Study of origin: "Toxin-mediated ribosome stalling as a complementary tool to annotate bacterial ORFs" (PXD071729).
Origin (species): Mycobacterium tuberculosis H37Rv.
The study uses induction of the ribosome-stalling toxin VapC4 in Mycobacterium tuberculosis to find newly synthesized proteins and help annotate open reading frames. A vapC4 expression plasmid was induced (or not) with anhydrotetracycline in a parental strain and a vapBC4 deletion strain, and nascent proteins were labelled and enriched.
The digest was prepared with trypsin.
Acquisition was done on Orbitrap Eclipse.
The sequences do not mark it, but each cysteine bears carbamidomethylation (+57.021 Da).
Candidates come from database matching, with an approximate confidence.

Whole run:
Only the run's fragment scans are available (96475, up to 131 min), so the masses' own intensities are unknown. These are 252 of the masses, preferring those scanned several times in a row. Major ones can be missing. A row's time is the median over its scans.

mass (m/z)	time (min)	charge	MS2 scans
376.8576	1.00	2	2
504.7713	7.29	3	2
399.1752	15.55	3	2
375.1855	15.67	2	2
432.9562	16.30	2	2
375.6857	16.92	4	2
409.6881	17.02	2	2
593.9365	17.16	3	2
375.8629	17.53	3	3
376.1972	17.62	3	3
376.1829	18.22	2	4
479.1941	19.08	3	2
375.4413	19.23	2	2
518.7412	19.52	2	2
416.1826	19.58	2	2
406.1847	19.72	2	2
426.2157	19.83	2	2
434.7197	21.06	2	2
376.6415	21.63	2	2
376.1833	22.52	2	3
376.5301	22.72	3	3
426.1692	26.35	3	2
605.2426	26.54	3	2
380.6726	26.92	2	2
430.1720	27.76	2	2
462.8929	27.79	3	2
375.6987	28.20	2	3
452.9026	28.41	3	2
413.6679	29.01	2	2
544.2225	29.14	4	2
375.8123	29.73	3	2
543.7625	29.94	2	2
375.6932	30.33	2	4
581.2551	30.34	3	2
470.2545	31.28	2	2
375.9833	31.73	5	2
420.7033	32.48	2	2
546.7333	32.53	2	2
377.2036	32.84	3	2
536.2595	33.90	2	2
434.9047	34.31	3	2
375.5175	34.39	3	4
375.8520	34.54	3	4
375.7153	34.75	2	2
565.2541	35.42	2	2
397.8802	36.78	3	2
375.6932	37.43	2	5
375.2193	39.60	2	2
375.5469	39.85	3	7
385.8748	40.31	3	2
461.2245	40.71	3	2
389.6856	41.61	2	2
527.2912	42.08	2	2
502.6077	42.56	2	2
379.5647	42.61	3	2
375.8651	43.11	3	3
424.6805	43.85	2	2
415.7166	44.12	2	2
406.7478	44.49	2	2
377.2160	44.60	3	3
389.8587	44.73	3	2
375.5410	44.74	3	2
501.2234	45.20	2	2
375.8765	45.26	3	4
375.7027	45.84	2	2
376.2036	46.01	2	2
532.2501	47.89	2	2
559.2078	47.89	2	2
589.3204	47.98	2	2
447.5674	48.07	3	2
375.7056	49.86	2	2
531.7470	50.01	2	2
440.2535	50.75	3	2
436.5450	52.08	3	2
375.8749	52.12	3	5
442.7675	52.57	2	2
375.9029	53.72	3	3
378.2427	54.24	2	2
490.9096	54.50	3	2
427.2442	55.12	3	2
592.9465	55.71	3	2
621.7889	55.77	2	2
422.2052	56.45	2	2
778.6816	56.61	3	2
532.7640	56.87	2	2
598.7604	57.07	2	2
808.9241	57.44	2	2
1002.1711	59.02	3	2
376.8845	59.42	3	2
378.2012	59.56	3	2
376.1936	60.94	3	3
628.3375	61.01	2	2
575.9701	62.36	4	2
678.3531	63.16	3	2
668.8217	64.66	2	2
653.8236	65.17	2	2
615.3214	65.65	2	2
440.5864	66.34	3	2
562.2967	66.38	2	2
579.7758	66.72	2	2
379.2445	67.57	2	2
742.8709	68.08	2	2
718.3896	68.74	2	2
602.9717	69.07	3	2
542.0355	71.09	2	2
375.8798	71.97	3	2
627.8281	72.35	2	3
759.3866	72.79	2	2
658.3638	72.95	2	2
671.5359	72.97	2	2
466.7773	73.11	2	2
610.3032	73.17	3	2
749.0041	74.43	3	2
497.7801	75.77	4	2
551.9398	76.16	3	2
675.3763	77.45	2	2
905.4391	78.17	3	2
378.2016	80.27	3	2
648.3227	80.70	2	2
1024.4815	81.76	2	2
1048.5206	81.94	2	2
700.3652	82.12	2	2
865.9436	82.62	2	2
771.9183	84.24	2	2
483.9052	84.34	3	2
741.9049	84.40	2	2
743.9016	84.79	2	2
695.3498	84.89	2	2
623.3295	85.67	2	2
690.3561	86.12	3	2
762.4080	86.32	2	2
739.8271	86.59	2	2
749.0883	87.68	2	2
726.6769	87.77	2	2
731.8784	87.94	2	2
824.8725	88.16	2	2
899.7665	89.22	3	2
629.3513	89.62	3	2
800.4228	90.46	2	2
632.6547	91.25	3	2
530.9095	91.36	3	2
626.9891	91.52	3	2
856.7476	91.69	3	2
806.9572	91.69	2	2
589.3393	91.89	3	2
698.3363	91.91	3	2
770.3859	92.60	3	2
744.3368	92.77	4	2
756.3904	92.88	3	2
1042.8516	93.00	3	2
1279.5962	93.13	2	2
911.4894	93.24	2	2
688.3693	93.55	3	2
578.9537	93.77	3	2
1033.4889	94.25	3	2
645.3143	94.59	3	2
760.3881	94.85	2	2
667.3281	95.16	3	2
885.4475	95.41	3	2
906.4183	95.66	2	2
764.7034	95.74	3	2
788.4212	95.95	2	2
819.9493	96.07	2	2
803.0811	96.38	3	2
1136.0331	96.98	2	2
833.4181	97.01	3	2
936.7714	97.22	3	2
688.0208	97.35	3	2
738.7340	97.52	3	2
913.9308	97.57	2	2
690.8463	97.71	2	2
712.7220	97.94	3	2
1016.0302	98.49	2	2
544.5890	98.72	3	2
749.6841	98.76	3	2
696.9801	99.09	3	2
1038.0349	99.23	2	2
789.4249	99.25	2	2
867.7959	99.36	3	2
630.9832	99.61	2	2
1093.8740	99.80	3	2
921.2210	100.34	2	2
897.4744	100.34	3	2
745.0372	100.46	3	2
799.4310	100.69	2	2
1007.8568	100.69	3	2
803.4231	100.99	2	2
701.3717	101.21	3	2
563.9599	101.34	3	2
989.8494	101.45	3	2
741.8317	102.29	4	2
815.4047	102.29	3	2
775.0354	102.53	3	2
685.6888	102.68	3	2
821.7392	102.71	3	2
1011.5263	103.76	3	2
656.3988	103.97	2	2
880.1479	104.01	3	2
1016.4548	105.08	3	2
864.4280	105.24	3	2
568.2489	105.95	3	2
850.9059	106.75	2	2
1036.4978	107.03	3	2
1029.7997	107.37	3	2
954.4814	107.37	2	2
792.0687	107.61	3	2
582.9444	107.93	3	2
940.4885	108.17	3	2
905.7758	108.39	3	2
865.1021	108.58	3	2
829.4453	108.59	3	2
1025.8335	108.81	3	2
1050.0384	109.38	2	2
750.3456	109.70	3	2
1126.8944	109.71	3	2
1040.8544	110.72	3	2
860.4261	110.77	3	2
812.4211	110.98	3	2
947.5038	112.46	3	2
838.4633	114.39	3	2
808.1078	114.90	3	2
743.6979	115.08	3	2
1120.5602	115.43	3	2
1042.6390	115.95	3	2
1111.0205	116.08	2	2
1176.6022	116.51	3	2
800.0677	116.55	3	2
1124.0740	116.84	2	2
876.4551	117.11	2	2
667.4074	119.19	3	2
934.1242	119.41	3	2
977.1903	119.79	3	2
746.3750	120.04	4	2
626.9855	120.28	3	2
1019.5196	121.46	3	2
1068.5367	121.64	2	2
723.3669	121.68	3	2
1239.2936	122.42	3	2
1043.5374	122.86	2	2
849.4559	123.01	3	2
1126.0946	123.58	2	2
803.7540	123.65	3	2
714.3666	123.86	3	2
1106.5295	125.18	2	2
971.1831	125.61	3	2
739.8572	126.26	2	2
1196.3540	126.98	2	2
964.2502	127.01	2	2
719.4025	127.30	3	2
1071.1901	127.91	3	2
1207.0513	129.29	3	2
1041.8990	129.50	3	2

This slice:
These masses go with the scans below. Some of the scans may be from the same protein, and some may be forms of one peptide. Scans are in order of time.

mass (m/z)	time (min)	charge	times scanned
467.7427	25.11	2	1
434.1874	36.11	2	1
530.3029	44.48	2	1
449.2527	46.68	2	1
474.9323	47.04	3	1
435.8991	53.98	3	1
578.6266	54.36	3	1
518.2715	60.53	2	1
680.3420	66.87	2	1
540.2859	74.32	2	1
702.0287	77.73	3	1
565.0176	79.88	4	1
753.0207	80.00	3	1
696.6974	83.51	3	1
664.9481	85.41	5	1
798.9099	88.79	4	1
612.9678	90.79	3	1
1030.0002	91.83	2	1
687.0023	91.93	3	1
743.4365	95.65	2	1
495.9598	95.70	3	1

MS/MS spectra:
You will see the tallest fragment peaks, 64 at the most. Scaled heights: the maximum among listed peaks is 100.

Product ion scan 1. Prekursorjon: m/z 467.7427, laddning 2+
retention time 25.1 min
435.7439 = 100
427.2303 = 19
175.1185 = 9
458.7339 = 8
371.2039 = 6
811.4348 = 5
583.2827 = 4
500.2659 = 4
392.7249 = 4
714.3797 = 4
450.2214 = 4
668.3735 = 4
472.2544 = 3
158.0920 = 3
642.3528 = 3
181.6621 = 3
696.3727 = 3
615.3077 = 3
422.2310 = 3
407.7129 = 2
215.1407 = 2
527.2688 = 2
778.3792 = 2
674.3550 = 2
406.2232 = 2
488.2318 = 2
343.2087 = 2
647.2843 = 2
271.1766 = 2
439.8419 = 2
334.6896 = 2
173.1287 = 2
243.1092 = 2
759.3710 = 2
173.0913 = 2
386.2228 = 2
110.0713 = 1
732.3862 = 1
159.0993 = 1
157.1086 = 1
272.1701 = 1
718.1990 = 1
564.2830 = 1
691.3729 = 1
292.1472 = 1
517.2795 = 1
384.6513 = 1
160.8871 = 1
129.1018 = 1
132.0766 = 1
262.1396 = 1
Fragment assignments: {"175.1185": "y_1 +R", "564.2830": "y_4 +EM(+15.99)I", "778.3792": "y_6 +VD", "371.2039": "b_3 +RVD", "647.2843": "b_5 +EM(+15.99)", "157.1086": "y_1-H2O", "158.0920": "y_1-NH3", "271.1766": "y_2-NH3", "615.3077": "y_5-CH4SO", "714.3797": "y_6-CH4SO", "583.2827": "b_5-CH4SO", "696.3727": "b_6-CH4SO", "343.2087": "a_3", "435.7439": "precursor-CH4SO++", "458.7339": "precursor-H2O++"}
Best match: RVDEM(+15.99)IR
Probability: 0.90
From: Iron-dependent extradiol dioxygenase (hsaC, P9WNW7)

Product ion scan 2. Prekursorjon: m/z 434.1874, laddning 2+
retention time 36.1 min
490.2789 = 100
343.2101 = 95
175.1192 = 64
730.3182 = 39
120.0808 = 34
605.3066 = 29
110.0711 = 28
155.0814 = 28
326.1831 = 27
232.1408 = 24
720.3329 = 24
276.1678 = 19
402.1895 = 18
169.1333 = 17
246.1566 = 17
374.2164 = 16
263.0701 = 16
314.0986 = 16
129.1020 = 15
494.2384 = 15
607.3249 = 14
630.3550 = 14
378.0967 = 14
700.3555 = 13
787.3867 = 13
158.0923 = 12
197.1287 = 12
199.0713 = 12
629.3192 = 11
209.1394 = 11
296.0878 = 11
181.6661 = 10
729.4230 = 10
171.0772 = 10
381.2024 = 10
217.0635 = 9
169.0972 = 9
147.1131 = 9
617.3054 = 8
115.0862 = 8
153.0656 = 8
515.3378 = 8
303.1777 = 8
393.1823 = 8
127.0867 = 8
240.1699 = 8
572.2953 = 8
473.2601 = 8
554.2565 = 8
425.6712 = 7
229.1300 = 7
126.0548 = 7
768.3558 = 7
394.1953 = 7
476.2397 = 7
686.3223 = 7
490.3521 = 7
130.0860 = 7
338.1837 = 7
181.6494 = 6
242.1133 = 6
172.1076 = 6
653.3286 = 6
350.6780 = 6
Fragment assignments: {"175.1192": "y_1 +R", "246.1566": "y_2 +A", "343.2101": "y_3 +P", "490.2789": "y_4 +F", "605.3066": "y_5 +D", "720.3329": "y_6 +D", "263.0701": "b_2 +M(+15.99)D", "378.0967": "b_3 +D", "158.0923": "y_1-NH3", "229.1300": "y_2-NH3", "326.1831": "y_3-NH3", "199.0713": "b_2-CH4SO", "314.0986": "b_3-CH4SO", "402.1895": "precursor-CH4SO++", "425.6712": "precursor-NH3++", "169.0972": "PA internal", "120.0808": "imm(F)"}
Best match: M(+15.99)DDFPAR
Probability: 0.99
From: Iron-dependent extradiol dioxygenase (hsaC, P9WNW7)
Likely also present: ESPVTSAGPHYR, charge 3, m/z 434.21; its peaks: y_2 338.1837, y_4 572.2953, y_5 629.3192, y_6 700.3555, y_7 787.3867

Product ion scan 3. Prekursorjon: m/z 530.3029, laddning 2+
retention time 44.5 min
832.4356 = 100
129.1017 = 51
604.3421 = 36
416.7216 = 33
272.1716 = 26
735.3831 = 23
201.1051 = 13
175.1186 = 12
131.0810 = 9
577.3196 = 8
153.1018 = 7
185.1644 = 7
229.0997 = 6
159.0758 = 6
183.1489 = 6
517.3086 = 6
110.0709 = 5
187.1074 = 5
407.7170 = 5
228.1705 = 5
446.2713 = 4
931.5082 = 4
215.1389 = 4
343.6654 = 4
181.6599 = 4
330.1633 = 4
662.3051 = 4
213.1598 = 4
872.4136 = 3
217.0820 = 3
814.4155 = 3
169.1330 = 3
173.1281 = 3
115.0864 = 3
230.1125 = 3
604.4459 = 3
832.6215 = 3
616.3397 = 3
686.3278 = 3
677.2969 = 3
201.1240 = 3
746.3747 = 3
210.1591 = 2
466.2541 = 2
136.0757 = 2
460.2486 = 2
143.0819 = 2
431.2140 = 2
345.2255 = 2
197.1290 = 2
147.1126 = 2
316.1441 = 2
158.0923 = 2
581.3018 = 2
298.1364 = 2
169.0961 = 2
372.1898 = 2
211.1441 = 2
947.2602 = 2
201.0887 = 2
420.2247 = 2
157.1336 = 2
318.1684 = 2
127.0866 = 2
Fragment assignments: {"175.1186": "y_1 +R", "345.2255": "y_3 +LG", "446.2713": "y_4 +T", "517.3086": "y_5 +A", "604.3421": "y_6 +S", "735.3831": "y_7 +M", "832.4356": "y_8 +P", "416.7216": "y_8++", "931.5082": "y_9 +V", "466.2541": "y_9++", "228.1705": "b_2 +KV", "158.0923": "y_1-NH3", "814.4155": "y_8-H2O", "407.7170": "y_8-H2O++", "210.1591": "b_2-H2O", "211.1441": "b_2-NH3", "131.0810": "SA-CO internal", "159.0758": "SA internal", "169.1330": "VP-CO internal", "197.1290": "VP internal", "201.1051": "PM-CO internal", "215.1389": "TL internal", "229.0997": "PM internal"}
Best match: KVPMSATLGR
Probability: 0.99
From: Iron-dependent extradiol dioxygenase (hsaC, P9WNW7)

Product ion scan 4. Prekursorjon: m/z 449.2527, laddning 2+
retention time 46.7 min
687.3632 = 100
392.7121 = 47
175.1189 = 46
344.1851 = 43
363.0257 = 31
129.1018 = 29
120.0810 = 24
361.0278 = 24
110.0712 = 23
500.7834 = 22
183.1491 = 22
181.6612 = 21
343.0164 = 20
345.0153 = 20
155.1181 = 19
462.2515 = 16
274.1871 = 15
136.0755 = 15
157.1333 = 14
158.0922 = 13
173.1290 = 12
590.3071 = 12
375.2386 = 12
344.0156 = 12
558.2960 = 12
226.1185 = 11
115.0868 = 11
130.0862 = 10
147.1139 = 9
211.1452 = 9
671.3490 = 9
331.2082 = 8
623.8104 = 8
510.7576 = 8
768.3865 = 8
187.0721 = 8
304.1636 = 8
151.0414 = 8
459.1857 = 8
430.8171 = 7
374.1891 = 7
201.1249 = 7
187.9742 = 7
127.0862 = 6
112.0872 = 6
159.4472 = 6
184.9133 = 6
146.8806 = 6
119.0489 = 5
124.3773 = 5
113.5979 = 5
Fragment assignments: {"175.1189": "y_1 +R", "331.2082": "y_3 +VG", "462.2515": "y_4 +M", "590.3071": "y_5 +Q", "687.3632": "y_6 +P", "344.1851": "y_6++", "392.7121": "y_7++ +P", "211.1452": "b_2 +LP", "158.0922": "y_1-NH3", "183.1491": "a_2", "112.0872": "imm(R-NH3)"}
Best match: LPPQMVGR
Probability: 0.99
From: Iron-dependent extradiol dioxygenase (hsaC, P9WNW7)

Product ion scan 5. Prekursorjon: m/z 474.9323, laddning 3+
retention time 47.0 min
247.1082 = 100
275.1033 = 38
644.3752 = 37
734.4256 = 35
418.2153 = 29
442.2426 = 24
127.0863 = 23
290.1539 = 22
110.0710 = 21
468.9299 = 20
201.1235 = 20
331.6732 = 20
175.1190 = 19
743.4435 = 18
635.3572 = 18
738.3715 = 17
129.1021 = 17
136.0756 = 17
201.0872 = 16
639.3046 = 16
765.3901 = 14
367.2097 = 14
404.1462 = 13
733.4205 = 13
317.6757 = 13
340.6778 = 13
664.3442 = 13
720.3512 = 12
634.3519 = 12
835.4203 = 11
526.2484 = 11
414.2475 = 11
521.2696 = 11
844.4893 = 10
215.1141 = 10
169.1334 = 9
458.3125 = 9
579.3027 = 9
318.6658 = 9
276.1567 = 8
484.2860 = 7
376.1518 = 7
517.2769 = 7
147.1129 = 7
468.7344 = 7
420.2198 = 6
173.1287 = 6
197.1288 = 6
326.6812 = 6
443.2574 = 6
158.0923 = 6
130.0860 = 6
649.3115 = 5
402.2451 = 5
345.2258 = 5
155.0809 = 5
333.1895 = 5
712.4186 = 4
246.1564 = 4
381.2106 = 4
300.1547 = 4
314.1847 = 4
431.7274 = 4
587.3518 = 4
Fragment assignments: {"175.1190": "y_1 +R", "246.1564": "y_2 +A", "345.2258": "y_3 +V", "458.3125": "y_4 +L", "587.3518": "y_5 +E", "644.3752": "y_6 +G", "743.4435": "y_7 +V", "844.4893": "y_8 +T", "442.2426": "b_4", "579.3027": "b_5 +H", "290.1539": "b_5++", "340.6778": "b_6++ +T", "158.0923": "y_1-NH3", "331.6732": "b_6-H2O++", "381.2106": "b_7-H2O++", "414.2475": "a_4", "468.9299": "precursor-H2O+++", "300.1547": "GEL internal", "110.0710": "imm(H)"}
Best match: REGVHTVGELVAR
Probability: 0.99
From: DNA-directed RNA polymerase subunit alpha (rpoA, P9WGZ1)
Likely also present: SPTFDVQR, charge 2, m/z 475.24; its peaks: y_3 402.2451, y_4 517.2769, y_5 664.3442, y_6 765.3901

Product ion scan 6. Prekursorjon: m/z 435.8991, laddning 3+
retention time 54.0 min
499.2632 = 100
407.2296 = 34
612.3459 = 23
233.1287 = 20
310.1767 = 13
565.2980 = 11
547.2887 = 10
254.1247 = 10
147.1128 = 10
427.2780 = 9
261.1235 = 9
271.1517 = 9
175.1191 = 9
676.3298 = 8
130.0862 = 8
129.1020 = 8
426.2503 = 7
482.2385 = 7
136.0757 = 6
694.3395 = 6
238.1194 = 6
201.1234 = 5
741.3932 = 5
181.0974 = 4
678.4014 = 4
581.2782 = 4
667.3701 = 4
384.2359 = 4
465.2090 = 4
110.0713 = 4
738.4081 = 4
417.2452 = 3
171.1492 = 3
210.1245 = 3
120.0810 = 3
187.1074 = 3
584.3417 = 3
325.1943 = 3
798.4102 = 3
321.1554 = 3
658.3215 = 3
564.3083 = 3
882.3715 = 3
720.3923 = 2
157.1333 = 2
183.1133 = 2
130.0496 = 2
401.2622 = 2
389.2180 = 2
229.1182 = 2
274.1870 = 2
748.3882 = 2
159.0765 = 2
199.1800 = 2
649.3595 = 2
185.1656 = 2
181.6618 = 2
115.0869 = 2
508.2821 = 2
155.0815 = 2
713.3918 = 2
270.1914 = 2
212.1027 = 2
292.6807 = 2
Fragment assignments: {"147.1128": "y_1 +K", "310.1767": "y_2 +Y", "407.2296": "y_3 +P", "508.2821": "y_4 +T", "565.2980": "y_5 +G", "694.3395": "y_6 +E", "271.1517": "b_2 +NR", "384.2359": "b_3 +L", "499.2632": "b_4 +D", "612.3459": "b_5 +L", "741.3932": "b_6 +E", "798.4102": "b_7 +G", "129.1020": "y_1-H2O", "130.0862": "y_1-NH3", "389.2180": "y_3-H2O", "547.2887": "y_5-H2O", "676.3298": "y_6-H2O", "254.1247": "b_2-NH3", "482.2385": "b_4-NH3", "713.3918": "a_6", "159.0765": "GT internal", "201.1234": "LD-CO internal", "229.1182": "LD internal", "233.1287": "PY-CO internal", "261.1235": "PY internal", "270.1914": "RL internal", "136.0757": "imm(Y)"}
Best match: NRLDLEGTPYK
Probability: 0.99
From: Iron-dependent extradiol dioxygenase (hsaC, P9WNW7)

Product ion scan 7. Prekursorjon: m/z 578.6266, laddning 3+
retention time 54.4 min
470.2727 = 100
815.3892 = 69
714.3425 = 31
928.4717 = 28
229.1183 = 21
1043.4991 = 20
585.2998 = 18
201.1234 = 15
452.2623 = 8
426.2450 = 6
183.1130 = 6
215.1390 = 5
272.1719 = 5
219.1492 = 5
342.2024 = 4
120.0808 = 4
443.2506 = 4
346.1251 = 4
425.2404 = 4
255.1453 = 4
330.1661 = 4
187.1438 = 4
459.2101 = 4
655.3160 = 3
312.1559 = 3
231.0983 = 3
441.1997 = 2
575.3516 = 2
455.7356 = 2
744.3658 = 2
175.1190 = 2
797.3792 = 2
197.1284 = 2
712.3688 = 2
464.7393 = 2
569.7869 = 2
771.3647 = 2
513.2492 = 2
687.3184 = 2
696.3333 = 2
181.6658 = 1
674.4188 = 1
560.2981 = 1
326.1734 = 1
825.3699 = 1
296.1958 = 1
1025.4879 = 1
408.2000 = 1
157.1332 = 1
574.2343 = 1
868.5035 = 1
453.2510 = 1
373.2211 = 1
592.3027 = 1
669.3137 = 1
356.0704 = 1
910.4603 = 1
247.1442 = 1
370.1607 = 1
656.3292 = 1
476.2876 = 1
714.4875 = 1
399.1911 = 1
Fragment assignments: {"175.1190": "y_1 +R", "476.2876": "y_4 +LST", "575.3516": "y_5 +V", "674.4188": "y_6 +V", "868.5035": "y_8 +GH", "744.3658": "y_14++", "247.1442": "b_2 +FV", "426.2450": "y_8-NH3++", "592.3027": "y_11-NH3++", "656.3292": "y_12-H2O++", "712.3688": "y_14-CH4SO++", "219.1492": "a_2", "120.0808": "imm(F)"}
Best match: FVTGEQGM(+15.99)GHVVLSTR
Probability: 0.90
From: Iron-dependent extradiol dioxygenase (hsaC, P9WNW7)
Likely also present: LDITEDPTPR, charge 2, m/z 578.80; its peaks: b_2 229.1183, y_2 272.1719, b_3 342.2024, y_3 373.2211, b_4 443.2506, y_4 470.2727, y_5 585.2998, b_6 687.3184, y_6 714.3425, y_7 815.3892, y_8 928.4717, y_9 1043.4991

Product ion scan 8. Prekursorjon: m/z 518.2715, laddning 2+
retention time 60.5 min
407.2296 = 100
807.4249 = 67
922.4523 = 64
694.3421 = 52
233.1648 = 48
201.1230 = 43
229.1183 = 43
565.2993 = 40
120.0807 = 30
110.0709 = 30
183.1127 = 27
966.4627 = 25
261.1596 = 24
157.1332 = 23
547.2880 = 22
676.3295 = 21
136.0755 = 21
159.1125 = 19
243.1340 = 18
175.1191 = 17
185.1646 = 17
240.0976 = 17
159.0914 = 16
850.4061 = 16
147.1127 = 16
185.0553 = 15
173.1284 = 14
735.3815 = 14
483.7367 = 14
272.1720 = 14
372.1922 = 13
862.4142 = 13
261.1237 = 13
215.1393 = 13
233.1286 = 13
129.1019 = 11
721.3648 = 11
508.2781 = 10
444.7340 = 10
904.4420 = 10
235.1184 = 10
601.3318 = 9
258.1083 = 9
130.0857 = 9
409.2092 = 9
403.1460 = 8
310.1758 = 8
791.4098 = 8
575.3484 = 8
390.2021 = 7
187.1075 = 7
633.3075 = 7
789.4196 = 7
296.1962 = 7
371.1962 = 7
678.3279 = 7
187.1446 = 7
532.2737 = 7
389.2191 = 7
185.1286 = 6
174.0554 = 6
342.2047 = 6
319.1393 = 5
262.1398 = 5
Compared with scan 6, this peptide measures about 270.15 Da lighter. Shared peaks include scan 6's y_1, y_2, y_3, y_4, y_5 and y_6. Shifted by that mass: that scan's b_4 to 229.1183 (b_2 here), b_5 to 342.2047 (b_3 here).
Fragment assignments: {"147.1127": "y_1 +K", "310.1758": "y_2 +Y", "407.2296": "y_3 +P", "508.2781": "y_4 +T", "565.2993": "y_5 +G", "694.3421": "y_6 +E", "807.4249": "y_7 +L", "922.4523": "y_8 +D", "229.1183": "b_2 +LD", "342.2047": "b_3 +L", "129.1019": "y_1-H2O", "130.0857": "y_1-NH3", "389.2191": "y_3-H2O", "390.2021": "y_3-NH3", "547.2880": "y_5-H2O", "676.3295": "y_6-H2O", "789.4196": "y_7-H2O", "904.4420": "y_8-H2O", "201.1230": "a_2", "215.1393": "LE-CO internal", "233.1286": "PY-CO internal", "243.1340": "LE internal", "261.1237": "PY internal", "136.0755": "imm(Y)"}
Best match: LDLEGTPYK
Probability: 0.99
From: Iron-dependent extradiol dioxygenase (hsaC, P9WNW7)

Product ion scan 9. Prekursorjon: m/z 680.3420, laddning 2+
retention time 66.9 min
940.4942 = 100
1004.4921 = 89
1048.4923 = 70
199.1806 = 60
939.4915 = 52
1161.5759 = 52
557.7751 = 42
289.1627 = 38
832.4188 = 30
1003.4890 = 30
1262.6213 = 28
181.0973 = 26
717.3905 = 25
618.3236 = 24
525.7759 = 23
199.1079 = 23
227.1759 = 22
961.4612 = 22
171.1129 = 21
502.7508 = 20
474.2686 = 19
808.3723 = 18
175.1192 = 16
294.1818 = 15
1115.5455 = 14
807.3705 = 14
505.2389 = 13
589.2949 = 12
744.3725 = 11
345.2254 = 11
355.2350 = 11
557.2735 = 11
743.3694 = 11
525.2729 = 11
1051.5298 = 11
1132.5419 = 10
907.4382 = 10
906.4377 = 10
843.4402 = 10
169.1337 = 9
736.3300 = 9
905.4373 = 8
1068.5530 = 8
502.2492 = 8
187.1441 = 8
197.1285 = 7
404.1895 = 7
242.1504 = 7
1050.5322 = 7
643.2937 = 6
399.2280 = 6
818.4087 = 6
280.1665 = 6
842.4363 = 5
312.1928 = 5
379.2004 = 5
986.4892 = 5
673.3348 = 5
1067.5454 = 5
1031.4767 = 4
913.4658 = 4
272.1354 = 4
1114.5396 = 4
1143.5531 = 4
Fragment assignments: {"175.1192": "y_1 +R", "289.1627": "y_2 +N", "404.1895": "y_3 +D", "505.2389": "y_4 +T", "618.3236": "y_5 +L", "717.3905": "y_6 +V", "832.4188": "y_7 +D", "961.4612": "y_8 +E", "1048.4923": "y_9 +S", "1161.5759": "y_10 +L", "1262.6213": "y_11 +T", "199.1079": "b_2 +PT", "312.1928": "b_3 +L", "399.2280": "b_4 +S", "643.2937": "b_6 +ED", "272.1354": "y_2-NH3", "181.0973": "b_2-H2O", "294.1818": "b_3-H2O", "171.1129": "a_2"}
Best match: PTLSEDVLTDNR
Probability: 0.99
From: DNA-directed RNA polymerase subunit alpha (rpoA, P9WGZ1)

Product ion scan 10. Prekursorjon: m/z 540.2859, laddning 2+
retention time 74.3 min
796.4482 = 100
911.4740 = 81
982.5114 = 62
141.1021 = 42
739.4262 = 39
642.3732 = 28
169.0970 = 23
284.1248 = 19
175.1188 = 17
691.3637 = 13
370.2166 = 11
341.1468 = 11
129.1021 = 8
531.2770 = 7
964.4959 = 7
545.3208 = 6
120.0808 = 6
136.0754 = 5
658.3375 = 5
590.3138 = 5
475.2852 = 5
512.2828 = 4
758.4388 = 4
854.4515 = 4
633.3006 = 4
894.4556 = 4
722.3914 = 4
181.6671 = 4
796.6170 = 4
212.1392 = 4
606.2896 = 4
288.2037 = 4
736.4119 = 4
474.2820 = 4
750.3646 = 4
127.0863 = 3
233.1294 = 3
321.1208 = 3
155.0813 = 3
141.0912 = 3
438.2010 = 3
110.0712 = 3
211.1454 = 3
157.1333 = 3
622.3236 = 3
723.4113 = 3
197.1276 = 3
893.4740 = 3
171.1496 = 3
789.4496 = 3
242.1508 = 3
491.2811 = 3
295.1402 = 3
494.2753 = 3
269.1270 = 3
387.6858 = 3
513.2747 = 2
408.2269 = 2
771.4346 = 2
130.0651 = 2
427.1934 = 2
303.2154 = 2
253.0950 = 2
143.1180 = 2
Fragment assignments: {"175.1188": "y_1 +R", "288.2037": "y_2 +L", "474.2820": "y_3 +W", "545.3208": "y_4 +A", "642.3732": "y_5 +P", "739.4262": "y_6 +P", "370.2166": "y_6++", "796.4482": "y_7 +G", "911.4740": "y_8 +D", "982.5114": "y_9 +A", "169.0970": "b_2 +PA", "284.1248": "b_3 +D", "341.1468": "b_4 +G", "438.2010": "b_5 +P", "606.2896": "b_7 +PA", "894.4556": "y_8-NH3", "964.4959": "y_9-H2O", "141.1021": "a_2", "531.2770": "precursor-H2O++", "127.0863": "GP-CO internal", "155.0813": "GP internal"}
Best match: PADGPPAWLR
Probability: 0.99
From: Iron-dependent extradiol dioxygenase (hsaC, P9WNW7)

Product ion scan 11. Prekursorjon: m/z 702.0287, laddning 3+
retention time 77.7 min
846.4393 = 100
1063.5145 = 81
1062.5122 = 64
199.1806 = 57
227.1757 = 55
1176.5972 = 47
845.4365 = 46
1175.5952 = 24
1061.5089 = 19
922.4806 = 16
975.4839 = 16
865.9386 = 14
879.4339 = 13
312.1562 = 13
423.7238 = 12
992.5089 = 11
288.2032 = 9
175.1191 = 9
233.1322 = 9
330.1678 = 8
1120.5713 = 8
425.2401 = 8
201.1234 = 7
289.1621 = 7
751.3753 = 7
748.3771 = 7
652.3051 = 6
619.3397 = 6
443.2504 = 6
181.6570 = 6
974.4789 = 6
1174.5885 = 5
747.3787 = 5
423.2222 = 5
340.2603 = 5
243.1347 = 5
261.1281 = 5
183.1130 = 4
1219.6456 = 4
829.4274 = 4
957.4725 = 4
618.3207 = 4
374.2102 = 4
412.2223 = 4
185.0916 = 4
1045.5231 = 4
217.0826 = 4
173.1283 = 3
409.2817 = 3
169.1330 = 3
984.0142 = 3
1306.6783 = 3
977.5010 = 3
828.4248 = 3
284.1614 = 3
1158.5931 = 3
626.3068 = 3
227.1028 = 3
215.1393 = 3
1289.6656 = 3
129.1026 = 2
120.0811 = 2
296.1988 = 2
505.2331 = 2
Compared with scan 9, the neutral mass is about 744.39 Da heavier. Shared peaks include that scan's y_1, y_2, y_4 and y_5.
Fragment assignments: {"175.1191": "y_1 +R", "289.1621": "y_2 +N", "505.2331": "y_4 +TD", "618.3207": "y_5 +L", "865.9386": "y_15++", "922.4806": "y_16++ +I", "261.1281": "b_2 +M(+15.99)L", "374.2102": "b_3 +I", "233.1322": "a_2"}
Best match: M(+15.99)LISQRPTLSEDVLTDNR
Probability: 0.80
Next best: M(+15.99)LISQRPTLSDEVLTDNR (0.05)
From: DNA-directed RNA polymerase subunit alpha (rpoA, P9WGZ1), if the peptide is right
Likely also present: LLISEPETTELR, charge 2, m/z 700.89; its peaks: b_2 227.1757, y_2 288.2032, b_3 340.2603, y_5 619.3397, y_7 845.4365, y_8 974.4789, y_9 1061.5089, y_10 1174.5885

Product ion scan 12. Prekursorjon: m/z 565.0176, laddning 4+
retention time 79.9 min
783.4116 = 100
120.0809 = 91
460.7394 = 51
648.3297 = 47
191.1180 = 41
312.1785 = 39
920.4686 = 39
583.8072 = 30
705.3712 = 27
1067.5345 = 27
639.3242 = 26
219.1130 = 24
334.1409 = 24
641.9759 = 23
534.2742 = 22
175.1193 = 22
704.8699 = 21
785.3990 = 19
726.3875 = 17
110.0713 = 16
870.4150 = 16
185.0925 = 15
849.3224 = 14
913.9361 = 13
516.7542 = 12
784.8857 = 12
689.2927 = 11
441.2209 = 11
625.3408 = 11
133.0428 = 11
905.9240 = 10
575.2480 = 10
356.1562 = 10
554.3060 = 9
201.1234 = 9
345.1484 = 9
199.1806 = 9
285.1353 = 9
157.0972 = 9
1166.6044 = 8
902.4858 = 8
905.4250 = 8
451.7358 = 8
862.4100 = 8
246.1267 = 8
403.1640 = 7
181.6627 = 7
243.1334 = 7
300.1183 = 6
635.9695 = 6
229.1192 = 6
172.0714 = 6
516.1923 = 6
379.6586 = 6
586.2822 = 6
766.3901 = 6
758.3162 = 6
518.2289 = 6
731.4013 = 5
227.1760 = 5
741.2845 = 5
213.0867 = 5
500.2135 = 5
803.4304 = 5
Fragment assignments: {"175.1193": "y_1 +R", "312.1785": "y_2 +H", "441.2209": "y_3 +E", "554.3060": "y_4 +L", "625.3408": "y_5 +A", "726.3875": "y_6 +T", "783.4116": "y_7 +G", "920.4686": "y_8 +H", "460.7394": "y_8++", "1067.5345": "y_9 +F", "534.2742": "y_9++", "1166.6044": "y_10 +V", "583.8072": "y_10++", "648.3297": "y_11++ +E", "704.8699": "y_12++ +L", "784.8857": "y_13++ +C", "870.4150": "y_15++ +GN", "913.9361": "y_16++ +S", "641.9759": "y_17+++ +P", "219.1130": "b_2 +FA", "334.1409": "b_3 +D", "518.2289": "b_5 +PS", "575.2480": "b_6 +G", "689.2927": "b_7 +N", "849.3224": "b_8 +C", "766.3901": "y_7-NH3", "451.7358": "y_8-H2O++", "639.3242": "y_11-H2O++", "905.4250": "y_16-NH3++", "500.2135": "b_5-H2O", "191.1180": "a_2", "157.0972": "PS-CO internal", "172.0714": "GN internal", "185.0925": "PS internal", "201.1234": "EV-CO internal", "213.0867": "DP internal", "229.1192": "EV internal", "243.1334": "LE internal", "285.1353": "FH internal", "300.1183": "DPS internal", "356.1562": "PSGN internal", "403.1640": "CLE internal", "110.0713": "imm(H)", "120.0809": "imm(F)", "133.0428": "imm(C(cam))", "705.3712": "y_12++ iso1", "905.9240": "y_16-NH3++ iso1"}
Best match: FADPSGNCLEVFHGTALEHR
Probability: 0.99
From: Iron-dependent extradiol dioxygenase (hsaC, P9WNW7)

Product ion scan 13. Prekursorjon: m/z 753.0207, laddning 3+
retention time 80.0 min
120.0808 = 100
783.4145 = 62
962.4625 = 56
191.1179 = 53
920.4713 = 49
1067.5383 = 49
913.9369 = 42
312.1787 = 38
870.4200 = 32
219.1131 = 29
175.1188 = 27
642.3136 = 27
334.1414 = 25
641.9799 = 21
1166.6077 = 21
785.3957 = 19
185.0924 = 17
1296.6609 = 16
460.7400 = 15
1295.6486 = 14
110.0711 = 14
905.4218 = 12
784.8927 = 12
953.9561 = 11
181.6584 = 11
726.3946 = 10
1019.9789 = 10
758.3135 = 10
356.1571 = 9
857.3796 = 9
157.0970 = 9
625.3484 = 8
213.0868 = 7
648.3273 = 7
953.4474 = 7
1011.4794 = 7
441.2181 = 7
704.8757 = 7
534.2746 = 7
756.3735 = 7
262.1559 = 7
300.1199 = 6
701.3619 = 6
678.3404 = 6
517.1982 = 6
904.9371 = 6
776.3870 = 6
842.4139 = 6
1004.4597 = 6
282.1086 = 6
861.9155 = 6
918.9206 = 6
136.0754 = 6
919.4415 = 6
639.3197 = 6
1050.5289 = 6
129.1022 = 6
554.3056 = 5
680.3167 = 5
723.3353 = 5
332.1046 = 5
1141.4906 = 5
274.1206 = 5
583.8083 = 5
Same neutral mass as scan 12, at another charge and at about the same time. The peaks in common include that scan's y_10, y_10++, y_11++, y_12++, y_13++, y_15++, y_16++ and y_17+++.
Fragment assignments: {"175.1188": "y_1 +R", "312.1787": "y_2 +H", "441.2181": "y_3 +E", "554.3056": "y_4 +L", "625.3484": "y_5 +A", "726.3946": "y_6 +T", "783.4145": "y_7 +G", "920.4713": "y_8 +H", "460.7400": "y_8++", "1067.5383": "y_9 +F", "534.2746": "y_9++", "1166.6077": "y_10 +V", "583.8083": "y_10++", "1295.6486": "y_11 +E", "648.3273": "y_11++", "704.8757": "y_12++ +L", "784.8927": "y_13++ +C", "870.4200": "y_15++ +GN", "913.9369": "y_16++ +S", "962.4625": "y_17++ +P", "641.9799": "y_17+++", "1019.9789": "y_18++ +D", "680.3167": "y_18+++", "219.1131": "b_2 +FA", "334.1414": "b_3 +D", "1050.5289": "y_9-NH3", "639.3197": "y_11-H2O++", "861.9155": "y_15-NH3++", "904.9371": "y_16-H2O++", "905.4218": "y_16-NH3++", "953.4474": "y_17-H2O++", "953.9561": "y_17-NH3++", "191.1179": "a_2", "157.0970": "PS-CO internal", "185.0924": "PS internal", "213.0868": "DP internal", "274.1206": "CL internal", "282.1086": "DPS-H2O internal", "300.1199": "DPS internal", "332.1046": "GNC internal", "356.1571": "PSGN internal", "110.0711": "imm(H)", "120.0808": "imm(F)", "642.3136": "y_17+++ iso1", "785.3957": "y_13++ iso1", "1296.6609": "y_11 iso1"}
Best match: FADPSGNCLEVFHGTALEHR
Probability: 0.99
From: Iron-dependent extradiol dioxygenase (hsaC, P9WNW7)

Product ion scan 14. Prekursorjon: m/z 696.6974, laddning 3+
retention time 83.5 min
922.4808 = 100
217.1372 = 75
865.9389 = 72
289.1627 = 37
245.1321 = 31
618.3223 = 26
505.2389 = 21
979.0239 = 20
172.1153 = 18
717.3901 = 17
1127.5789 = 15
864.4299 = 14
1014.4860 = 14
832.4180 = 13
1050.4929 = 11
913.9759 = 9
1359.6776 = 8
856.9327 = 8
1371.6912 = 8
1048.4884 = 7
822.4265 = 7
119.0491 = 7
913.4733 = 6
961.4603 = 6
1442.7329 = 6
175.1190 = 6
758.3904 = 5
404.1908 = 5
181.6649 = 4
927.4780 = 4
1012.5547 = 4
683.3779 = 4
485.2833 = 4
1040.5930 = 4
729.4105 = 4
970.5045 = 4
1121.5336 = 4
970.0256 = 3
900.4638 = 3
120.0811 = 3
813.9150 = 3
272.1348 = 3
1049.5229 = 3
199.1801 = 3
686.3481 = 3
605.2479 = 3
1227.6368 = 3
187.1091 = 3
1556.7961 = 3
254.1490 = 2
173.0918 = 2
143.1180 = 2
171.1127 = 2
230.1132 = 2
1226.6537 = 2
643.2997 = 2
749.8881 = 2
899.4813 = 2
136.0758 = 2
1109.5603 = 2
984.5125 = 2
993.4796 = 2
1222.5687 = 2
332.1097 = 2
Compared with scan 9, the neutral mass is about 728.40 Da heavier. Recurring here: scan 9's y_2, y_3, y_4, y_5, y_6, y_7, y_8 and y_9. Moved by the same mass: that scan's b_3 to 1040.5930 (b_9 here), b_6 to 1371.6912 (b_12 here).
Fragment assignments: {"175.1190": "y_1 +R", "289.1627": "y_2 +N", "404.1908": "y_3 +D", "505.2389": "y_4 +T", "618.3223": "y_5 +L", "717.3901": "y_6 +V", "832.4180": "y_7 +D", "961.4603": "y_8 +E", "1048.4884": "y_9 +S", "1359.6776": "y_12 +PTL", "758.3904": "y_13++ +R", "822.4265": "y_14++ +Q", "865.9389": "y_15++ +S", "922.4808": "y_16++ +I", "979.0239": "y_17++ +L", "245.1321": "b_2 +ML", "729.4105": "b_6", "1040.5930": "b_9 +PTL", "1371.6912": "b_12 +SED", "686.3481": "b_12++", "900.4638": "b_16++", "272.1348": "y_2-NH3", "813.9150": "y_14-NH3++", "856.9327": "y_15-H2O++", "913.4733": "y_16-H2O++", "913.9759": "y_16-NH3++", "970.0256": "y_17-H2O++", "970.5045": "y_17-NH3++", "217.1372": "a_2", "332.1097": "SED internal", "485.2833": "ISQR internal"}
Best match: MLISQRPTLSEDVLTDNR
Probability: 0.99
From: DNA-directed RNA polymerase subunit alpha (rpoA, P9WGZ1)

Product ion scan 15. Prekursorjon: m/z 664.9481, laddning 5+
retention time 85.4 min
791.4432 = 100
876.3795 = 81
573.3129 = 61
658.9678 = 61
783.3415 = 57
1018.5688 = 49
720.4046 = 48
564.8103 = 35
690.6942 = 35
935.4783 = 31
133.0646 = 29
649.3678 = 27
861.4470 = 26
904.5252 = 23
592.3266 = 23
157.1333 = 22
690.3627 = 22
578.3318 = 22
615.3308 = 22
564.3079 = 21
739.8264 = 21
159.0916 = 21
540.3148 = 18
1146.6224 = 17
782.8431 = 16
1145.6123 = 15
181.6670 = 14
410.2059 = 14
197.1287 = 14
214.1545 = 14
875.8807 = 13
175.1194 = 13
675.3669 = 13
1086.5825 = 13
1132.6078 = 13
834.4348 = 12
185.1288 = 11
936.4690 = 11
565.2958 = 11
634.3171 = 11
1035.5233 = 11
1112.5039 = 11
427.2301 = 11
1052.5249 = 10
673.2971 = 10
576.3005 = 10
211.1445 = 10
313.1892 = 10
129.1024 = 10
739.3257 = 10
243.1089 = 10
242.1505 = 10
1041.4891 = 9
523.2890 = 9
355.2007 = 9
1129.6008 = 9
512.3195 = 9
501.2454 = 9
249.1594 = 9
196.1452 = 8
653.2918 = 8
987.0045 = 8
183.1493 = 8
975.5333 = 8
Fragment assignments: {"690.3627": "y_20+++", "675.3669": "b_14++", "129.1024": "y_1-H2O", "1132.6078": "y_22-NH3++", "690.6942": "y_20+++ iso1"}
Best match: KQGPGEVTAGDIVPPAGVTVHNPGMHIATLNDK
Probability: 0.45
From: DNA-directed RNA polymerase subunit alpha (rpoA, P9WGZ1), if the peptide is right
Likely also present: ALQNLAAAGFAGVK, charge 2, m/z 665.88; its peaks: b_2 185.1288, b_3 313.1892, b_4 427.2301, b_5 540.3148, y_6 578.3318, y_7 649.3678, y_8 720.4046, y_9 791.4432, y_10 904.5252, y_11 1018.5688, y_12 1146.6224

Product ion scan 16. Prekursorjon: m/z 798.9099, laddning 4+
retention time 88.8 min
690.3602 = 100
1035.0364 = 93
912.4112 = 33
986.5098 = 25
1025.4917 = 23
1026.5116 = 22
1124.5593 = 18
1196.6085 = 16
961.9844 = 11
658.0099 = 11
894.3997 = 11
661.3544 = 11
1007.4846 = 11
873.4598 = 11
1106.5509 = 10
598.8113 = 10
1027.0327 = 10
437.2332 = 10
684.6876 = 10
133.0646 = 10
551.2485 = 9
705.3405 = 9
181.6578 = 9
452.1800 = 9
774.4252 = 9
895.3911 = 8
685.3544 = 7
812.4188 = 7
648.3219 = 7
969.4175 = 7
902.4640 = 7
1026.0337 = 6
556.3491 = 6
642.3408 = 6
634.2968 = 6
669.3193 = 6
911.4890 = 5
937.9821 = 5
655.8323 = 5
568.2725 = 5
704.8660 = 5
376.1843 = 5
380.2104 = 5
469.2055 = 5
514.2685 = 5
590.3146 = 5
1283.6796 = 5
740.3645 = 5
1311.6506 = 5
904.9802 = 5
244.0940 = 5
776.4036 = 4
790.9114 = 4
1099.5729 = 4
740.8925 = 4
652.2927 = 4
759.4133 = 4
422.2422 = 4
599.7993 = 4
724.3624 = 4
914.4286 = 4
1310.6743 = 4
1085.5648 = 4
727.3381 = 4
Fragment assignments: {"376.1843": "y_3 +NDK", "590.3146": "y_5 +TL", "661.3544": "y_6 +A", "911.4890": "y_8 +HI", "1196.6085": "y_11 +PGM", "598.8113": "y_11++", "655.8323": "y_12++ +N", "724.3624": "y_13++ +H", "902.4640": "y_17++", "937.9821": "y_18++ +A", "986.5098": "y_19++ +P", "658.0099": "y_19+++", "1035.0364": "y_20++ +P", "690.3602": "y_20+++", "469.2055": "b_5", "568.2725": "b_6 +V", "669.3193": "b_7 +T", "740.3645": "b_8 +A", "912.4112": "b_10 +GD", "1025.4917": "b_11 +I", "1124.5593": "b_12 +V", "1026.0337": "y_20-H2O++", "1026.5116": "y_20-NH3++", "452.1800": "b_5-NH3", "551.2485": "b_6-NH3", "652.2927": "b_7-NH3", "894.3997": "b_10-H2O", "895.3911": "b_10-NH3", "1007.4846": "b_11-H2O", "1106.5509": "b_12-H2O", "244.0940": "AGD internal", "422.2422": "PPAGV internal"}
Best match: QGPGEVTAGDIVPPAGVTVHNPGMHIATLNDK
Probability: 0.99
From: DNA-directed RNA polymerase subunit alpha (rpoA, P9WGZ1)

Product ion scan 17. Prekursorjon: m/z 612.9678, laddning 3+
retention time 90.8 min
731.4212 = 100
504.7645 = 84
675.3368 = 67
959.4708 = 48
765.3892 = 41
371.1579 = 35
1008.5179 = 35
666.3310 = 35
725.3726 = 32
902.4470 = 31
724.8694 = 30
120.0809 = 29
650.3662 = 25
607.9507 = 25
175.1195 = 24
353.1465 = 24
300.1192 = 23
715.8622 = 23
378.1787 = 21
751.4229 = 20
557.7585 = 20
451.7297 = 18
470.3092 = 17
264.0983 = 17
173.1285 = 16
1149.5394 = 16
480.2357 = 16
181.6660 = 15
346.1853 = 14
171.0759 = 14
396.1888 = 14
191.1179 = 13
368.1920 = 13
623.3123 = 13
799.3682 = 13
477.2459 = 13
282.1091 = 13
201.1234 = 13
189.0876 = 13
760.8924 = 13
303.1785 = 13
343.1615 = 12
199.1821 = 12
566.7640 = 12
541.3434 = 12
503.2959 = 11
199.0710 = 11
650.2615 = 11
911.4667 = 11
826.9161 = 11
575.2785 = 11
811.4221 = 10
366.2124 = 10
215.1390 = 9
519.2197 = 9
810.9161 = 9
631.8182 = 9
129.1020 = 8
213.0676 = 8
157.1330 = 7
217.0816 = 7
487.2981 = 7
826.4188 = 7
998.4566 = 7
Fragment assignments: {"175.1195": "y_1 +R", "303.1785": "y_3 +GA", "503.2959": "y_5 +TV", "650.3662": "y_6 +F", "765.3892": "y_7 +D", "902.4470": "y_8 +H", "451.7297": "y_8++", "959.4708": "y_9 +G", "480.2357": "y_9++", "1149.5394": "y_10 +W(+3.99)", "631.8182": "y_11++ +L", "675.3368": "y_12++ +S", "724.8694": "y_13++ +V", "810.9161": "y_15++ +TA", "217.0816": "b_2 +ES", "566.7640": "y_10-NH3++", "623.3123": "y_11-NH3++", "666.3310": "y_12-H2O++", "715.8622": "y_13-H2O++", "199.0710": "b_2-H2O", "300.1192": "b_3-H2O", "371.1579": "b_4-H2O", "189.0876": "a_2", "173.1285": "SL-CO internal", "201.1234": "SL internal", "120.0809": "imm(F)", "725.3726": "y_13++ iso1", "811.4221": "y_15++ iso1"}
Best match: ESTAVSLW(+3.99)GHDFTVGAR
Probability: 0.90
From: Iron-dependent extradiol dioxygenase (hsaC, P9WNW7)

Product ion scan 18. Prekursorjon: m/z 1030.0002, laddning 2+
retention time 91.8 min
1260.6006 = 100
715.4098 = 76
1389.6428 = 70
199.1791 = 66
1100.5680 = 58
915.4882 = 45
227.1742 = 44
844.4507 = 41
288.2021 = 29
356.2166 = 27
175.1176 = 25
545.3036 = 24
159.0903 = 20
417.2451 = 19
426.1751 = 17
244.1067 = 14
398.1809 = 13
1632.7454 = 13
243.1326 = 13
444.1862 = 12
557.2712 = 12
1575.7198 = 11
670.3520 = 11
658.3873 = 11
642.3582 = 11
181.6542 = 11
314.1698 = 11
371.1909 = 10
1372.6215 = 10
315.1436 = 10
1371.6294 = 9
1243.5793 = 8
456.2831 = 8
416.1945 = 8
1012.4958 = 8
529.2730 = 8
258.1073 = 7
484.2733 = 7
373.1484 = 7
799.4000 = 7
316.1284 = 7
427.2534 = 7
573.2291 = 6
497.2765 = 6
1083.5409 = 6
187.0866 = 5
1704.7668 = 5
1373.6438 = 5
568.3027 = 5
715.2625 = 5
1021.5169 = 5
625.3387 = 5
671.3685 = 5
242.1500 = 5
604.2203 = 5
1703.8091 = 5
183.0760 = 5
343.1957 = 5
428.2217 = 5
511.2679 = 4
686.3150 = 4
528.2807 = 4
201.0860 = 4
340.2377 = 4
Fragment assignments: {"175.1176": "y_1 +R", "288.2021": "y_2 +I", "417.2451": "y_3 +E", "545.3036": "y_4 +Q", "658.3873": "y_5 +L", "715.4098": "y_6 +G", "844.4507": "y_7 +E", "915.4882": "y_8 +A", "1100.5680": "y_10 +AN", "1260.6006": "y_11 +C", "1389.6428": "y_12 +E", "1575.7198": "y_13 +W", "1632.7454": "y_14 +G", "227.1742": "b_2 +LL", "356.2166": "b_3 +E", "427.2534": "b_4 +A", "484.2733": "b_5 +G", "670.3520": "b_6 +W", "799.4000": "b_7 +E", "528.2807": "y_4-NH3", "1012.4958": "y_9-NH3", "1083.5409": "y_10-NH3", "1243.5793": "y_11-NH3", "1371.6294": "y_12-H2O", "1372.6215": "y_12-NH3", "686.3150": "y_12-H2O++", "199.1791": "a_2", "456.2831": "a_5", "642.3582": "a_6", "183.0760": "EA-H2O internal", "201.0860": "EA internal", "242.1500": "LQ internal", "243.1326": "LE internal", "244.1067": "GW internal", "258.1073": "QE internal", "314.1698": "LEA internal", "315.1436": "AGW internal", "316.1284": "WE internal", "371.1909": "LQE internal", "373.1484": "GWE internal", "444.1862": "EAGW internal", "159.0903": "imm(W)"}
Best match: LLEAGWECANAEGLQEIR
Probability: 0.99
From: Iron-dependent extradiol dioxygenase (hsaC, P9WNW7)

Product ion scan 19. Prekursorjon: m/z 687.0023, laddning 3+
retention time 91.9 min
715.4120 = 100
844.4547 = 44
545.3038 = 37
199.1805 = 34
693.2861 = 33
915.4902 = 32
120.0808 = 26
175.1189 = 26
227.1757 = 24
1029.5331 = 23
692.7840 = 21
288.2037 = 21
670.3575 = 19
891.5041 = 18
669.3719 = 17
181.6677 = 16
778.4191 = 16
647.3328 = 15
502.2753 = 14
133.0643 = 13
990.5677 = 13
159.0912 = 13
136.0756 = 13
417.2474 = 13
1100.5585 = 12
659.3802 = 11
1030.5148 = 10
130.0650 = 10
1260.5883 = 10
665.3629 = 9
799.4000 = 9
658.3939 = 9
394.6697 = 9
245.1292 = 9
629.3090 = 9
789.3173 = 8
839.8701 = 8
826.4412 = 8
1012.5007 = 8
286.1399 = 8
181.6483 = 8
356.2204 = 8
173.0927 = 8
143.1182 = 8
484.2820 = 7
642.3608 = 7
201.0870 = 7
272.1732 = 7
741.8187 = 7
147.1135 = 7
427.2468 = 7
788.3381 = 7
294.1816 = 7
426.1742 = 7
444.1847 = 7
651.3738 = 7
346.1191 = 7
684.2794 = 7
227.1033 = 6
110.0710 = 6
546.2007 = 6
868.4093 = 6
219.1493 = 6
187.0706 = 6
Same neutral mass as scan 18, in a different charge state and at about the same time. The peaks in common include that scan's y_3, y_4, y_5, y_6, y_7, y_8, y_10 and y_11.
Fragment assignments: {"175.1189": "y_1 +R", "288.2037": "y_2 +I", "417.2474": "y_3 +E", "545.3038": "y_4 +Q", "658.3939": "y_5 +L", "715.4120": "y_6 +G", "844.4547": "y_7 +E", "915.4902": "y_8 +A", "1029.5331": "y_9 +N", "1100.5585": "y_10 +A", "1260.5883": "y_11 +C", "227.1757": "b_2 +LL", "356.2204": "b_3 +E", "484.2820": "b_5 +AG", "670.3575": "b_6 +W", "799.4000": "b_7 +E", "826.4412": "y_7-H2O", "1012.5007": "y_9-NH3", "199.1805": "a_2", "642.3608": "a_6", "173.0927": "EA-CO internal", "187.0706": "EG internal", "201.0870": "EA internal", "346.1191": "CAN internal", "159.0912": "imm(W)"}
Best match: LLEAGWECANAEGLQEIR
Probability: 0.99
From: Iron-dependent extradiol dioxygenase (hsaC, P9WNW7)

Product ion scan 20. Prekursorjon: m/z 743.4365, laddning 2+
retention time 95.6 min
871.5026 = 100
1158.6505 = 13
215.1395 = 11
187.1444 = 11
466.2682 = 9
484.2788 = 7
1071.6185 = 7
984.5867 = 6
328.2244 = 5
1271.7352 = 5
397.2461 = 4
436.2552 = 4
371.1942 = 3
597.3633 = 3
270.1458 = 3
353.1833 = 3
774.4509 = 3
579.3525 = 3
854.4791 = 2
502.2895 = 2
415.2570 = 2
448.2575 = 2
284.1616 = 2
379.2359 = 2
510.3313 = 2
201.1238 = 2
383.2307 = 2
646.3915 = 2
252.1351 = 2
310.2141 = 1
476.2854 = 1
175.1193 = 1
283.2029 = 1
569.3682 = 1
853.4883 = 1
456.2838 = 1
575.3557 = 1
Fragment assignments: {"175.1193": "y_1 +R", "476.2854": "y_4 +TSI", "575.3557": "y_5 +V", "646.3915": "y_6 +A", "774.4509": "y_8 +GA", "871.5026": "y_9 +P", "436.2552": "y_9++", "984.5867": "y_10 +I", "1071.6185": "y_11 +S", "1158.6505": "y_12 +S", "1271.7352": "y_13 +L", "215.1395": "b_2 +TL", "328.2244": "b_3 +L", "415.2570": "b_4 +S", "502.2895": "b_5 +S", "853.4883": "y_9-H2O", "854.4791": "y_9-NH3", "310.2141": "b_3-H2O", "397.2461": "b_4-H2O", "484.2788": "b_5-H2O", "597.3633": "b_6-H2O", "187.1444": "a_2", "201.1238": "LS internal"}
Best match: TLLSSIPGAAVTSIR
Probability: 0.99
From: DNA-directed RNA polymerase subunit alpha (rpoA, P9WGZ1)

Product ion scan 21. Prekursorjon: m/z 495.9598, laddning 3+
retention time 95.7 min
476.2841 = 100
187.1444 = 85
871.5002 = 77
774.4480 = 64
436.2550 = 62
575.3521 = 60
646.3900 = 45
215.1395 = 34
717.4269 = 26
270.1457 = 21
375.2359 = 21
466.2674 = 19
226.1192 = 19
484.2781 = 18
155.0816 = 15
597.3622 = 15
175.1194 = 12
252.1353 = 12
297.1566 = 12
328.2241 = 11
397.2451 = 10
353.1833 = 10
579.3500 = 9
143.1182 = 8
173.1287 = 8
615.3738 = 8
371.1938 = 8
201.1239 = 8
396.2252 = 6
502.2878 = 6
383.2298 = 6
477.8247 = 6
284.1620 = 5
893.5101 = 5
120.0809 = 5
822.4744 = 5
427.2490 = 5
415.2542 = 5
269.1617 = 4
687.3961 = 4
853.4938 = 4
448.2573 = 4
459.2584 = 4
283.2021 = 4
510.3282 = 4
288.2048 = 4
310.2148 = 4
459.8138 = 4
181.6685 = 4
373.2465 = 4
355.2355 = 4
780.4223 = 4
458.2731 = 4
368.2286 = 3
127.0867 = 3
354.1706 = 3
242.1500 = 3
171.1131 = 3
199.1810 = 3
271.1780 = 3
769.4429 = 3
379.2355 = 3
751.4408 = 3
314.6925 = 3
The same neutral mass as scan 20, in a different charge state and at about the same time. Shared peaks include scan 20's b_5, y_1, y_4, y_5, y_6, y_8, y_9 and y_9++.
Fragment assignments: {"175.1194": "y_1 +R", "288.2048": "y_2 +I", "375.2359": "y_3 +S", "476.2841": "y_4 +T", "575.3521": "y_5 +V", "646.3900": "y_6 +A", "717.4269": "y_7 +A", "774.4480": "y_8 +G", "871.5002": "y_9 +P", "436.2550": "y_9++", "215.1395": "b_2 +TL", "328.2241": "b_3 +L", "415.2542": "b_4 +S", "502.2878": "b_5 +S", "615.3738": "b_6 +I", "769.4429": "b_8 +PG", "271.1780": "y_2-NH3", "458.2731": "y_4-H2O", "459.2584": "y_4-NH3", "314.6925": "y_6-H2O++", "853.4938": "y_9-H2O", "427.2490": "y_9-H2O++", "310.2148": "b_3-H2O", "397.2451": "b_4-H2O", "484.2781": "b_5-H2O", "597.3622": "b_6-H2O", "751.4408": "b_8-H2O", "822.4744": "b_9-H2O", "893.5101": "b_10-H2O", "187.1444": "a_2", "127.0867": "PG-CO internal", "143.1182": "AV-CO internal", "155.0816": "PG internal", "171.1131": "AV internal", "173.1287": "LS-CO internal", "201.1239": "LS internal", "226.1192": "PGA internal", "242.1500": "AAV internal", "297.1566": "PGAA internal", "396.2252": "PGAAV internal"}
Best match: TLLSSIPGAAVTSIR
Probability: 0.99
From: DNA-directed RNA polymerase subunit alpha (rpoA, P9WGZ1)

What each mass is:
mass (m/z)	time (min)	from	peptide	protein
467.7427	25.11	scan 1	RVDEM(+15.99)IR	hsaC
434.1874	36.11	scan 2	M(+15.99)DDFPAR	hsaC
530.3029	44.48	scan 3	KVPMSATLGR	hsaC
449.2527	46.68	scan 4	LPPQMVGR	hsaC
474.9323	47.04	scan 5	REGVHTVGELVAR	rpoA
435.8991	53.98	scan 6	NRLDLEGTPYK	hsaC
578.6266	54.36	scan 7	FVTGEQGM(+15.99)GHVVLSTR	hsaC
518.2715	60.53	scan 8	LDLEGTPYK	hsaC
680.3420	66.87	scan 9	PTLSEDVLTDNR	rpoA
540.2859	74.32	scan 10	PADGPPAWLR	hsaC
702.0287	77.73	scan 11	M(+15.99)LISQRPTLSEDVLTDNR (uncertain)	rpoA, if the peptide is right
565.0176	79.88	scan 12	FADPSGNCLEVFHGTALEHR	hsaC
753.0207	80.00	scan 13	FADPSGNCLEVFHGTALEHR	hsaC
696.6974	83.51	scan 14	MLISQRPTLSEDVLTDNR	rpoA
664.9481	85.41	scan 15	KQGPGEVTAGDIVPPAGVTVHNPGMHIATLNDK (only a guess)	rpoA, if the peptide is right
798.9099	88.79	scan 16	QGPGEVTAGDIVPPAGVTVHNPGMHIATLNDK	rpoA
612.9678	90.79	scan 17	ESTAVSLW(+3.99)GHDFTVGAR	hsaC
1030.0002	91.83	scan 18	LLEAGWECANAEGLQEIR	hsaC
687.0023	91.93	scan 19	LLEAGWECANAEGLQEIR	hsaC
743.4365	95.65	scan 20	TLLSSIPGAAVTSIR	rpoA
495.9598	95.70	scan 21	TLLSSIPGAAVTSIR	rpoA

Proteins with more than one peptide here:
- Scans 1, 2, 3, 4, 6, 7, 8, 10, 12, 13, 17, 18 and 19: 11 peptides of Iron-dependent extradiol dioxygenase (hsaC, P9WNW7). These scans cover residues 44-50, 61-89, 100-126, 136-151, 174-191, 237-246 and 283-299 of its 300 residues.
- Scans 5, 9, 14, 16, 20 and 21: 5 peptides of DNA-directed RNA polymerase subunit alpha (rpoA, P9WGZ1). These scans cover residues 1-18, 41-55, 100-131 and 266-278 of its 347 residues. Scans 11 and 15 may belong here too.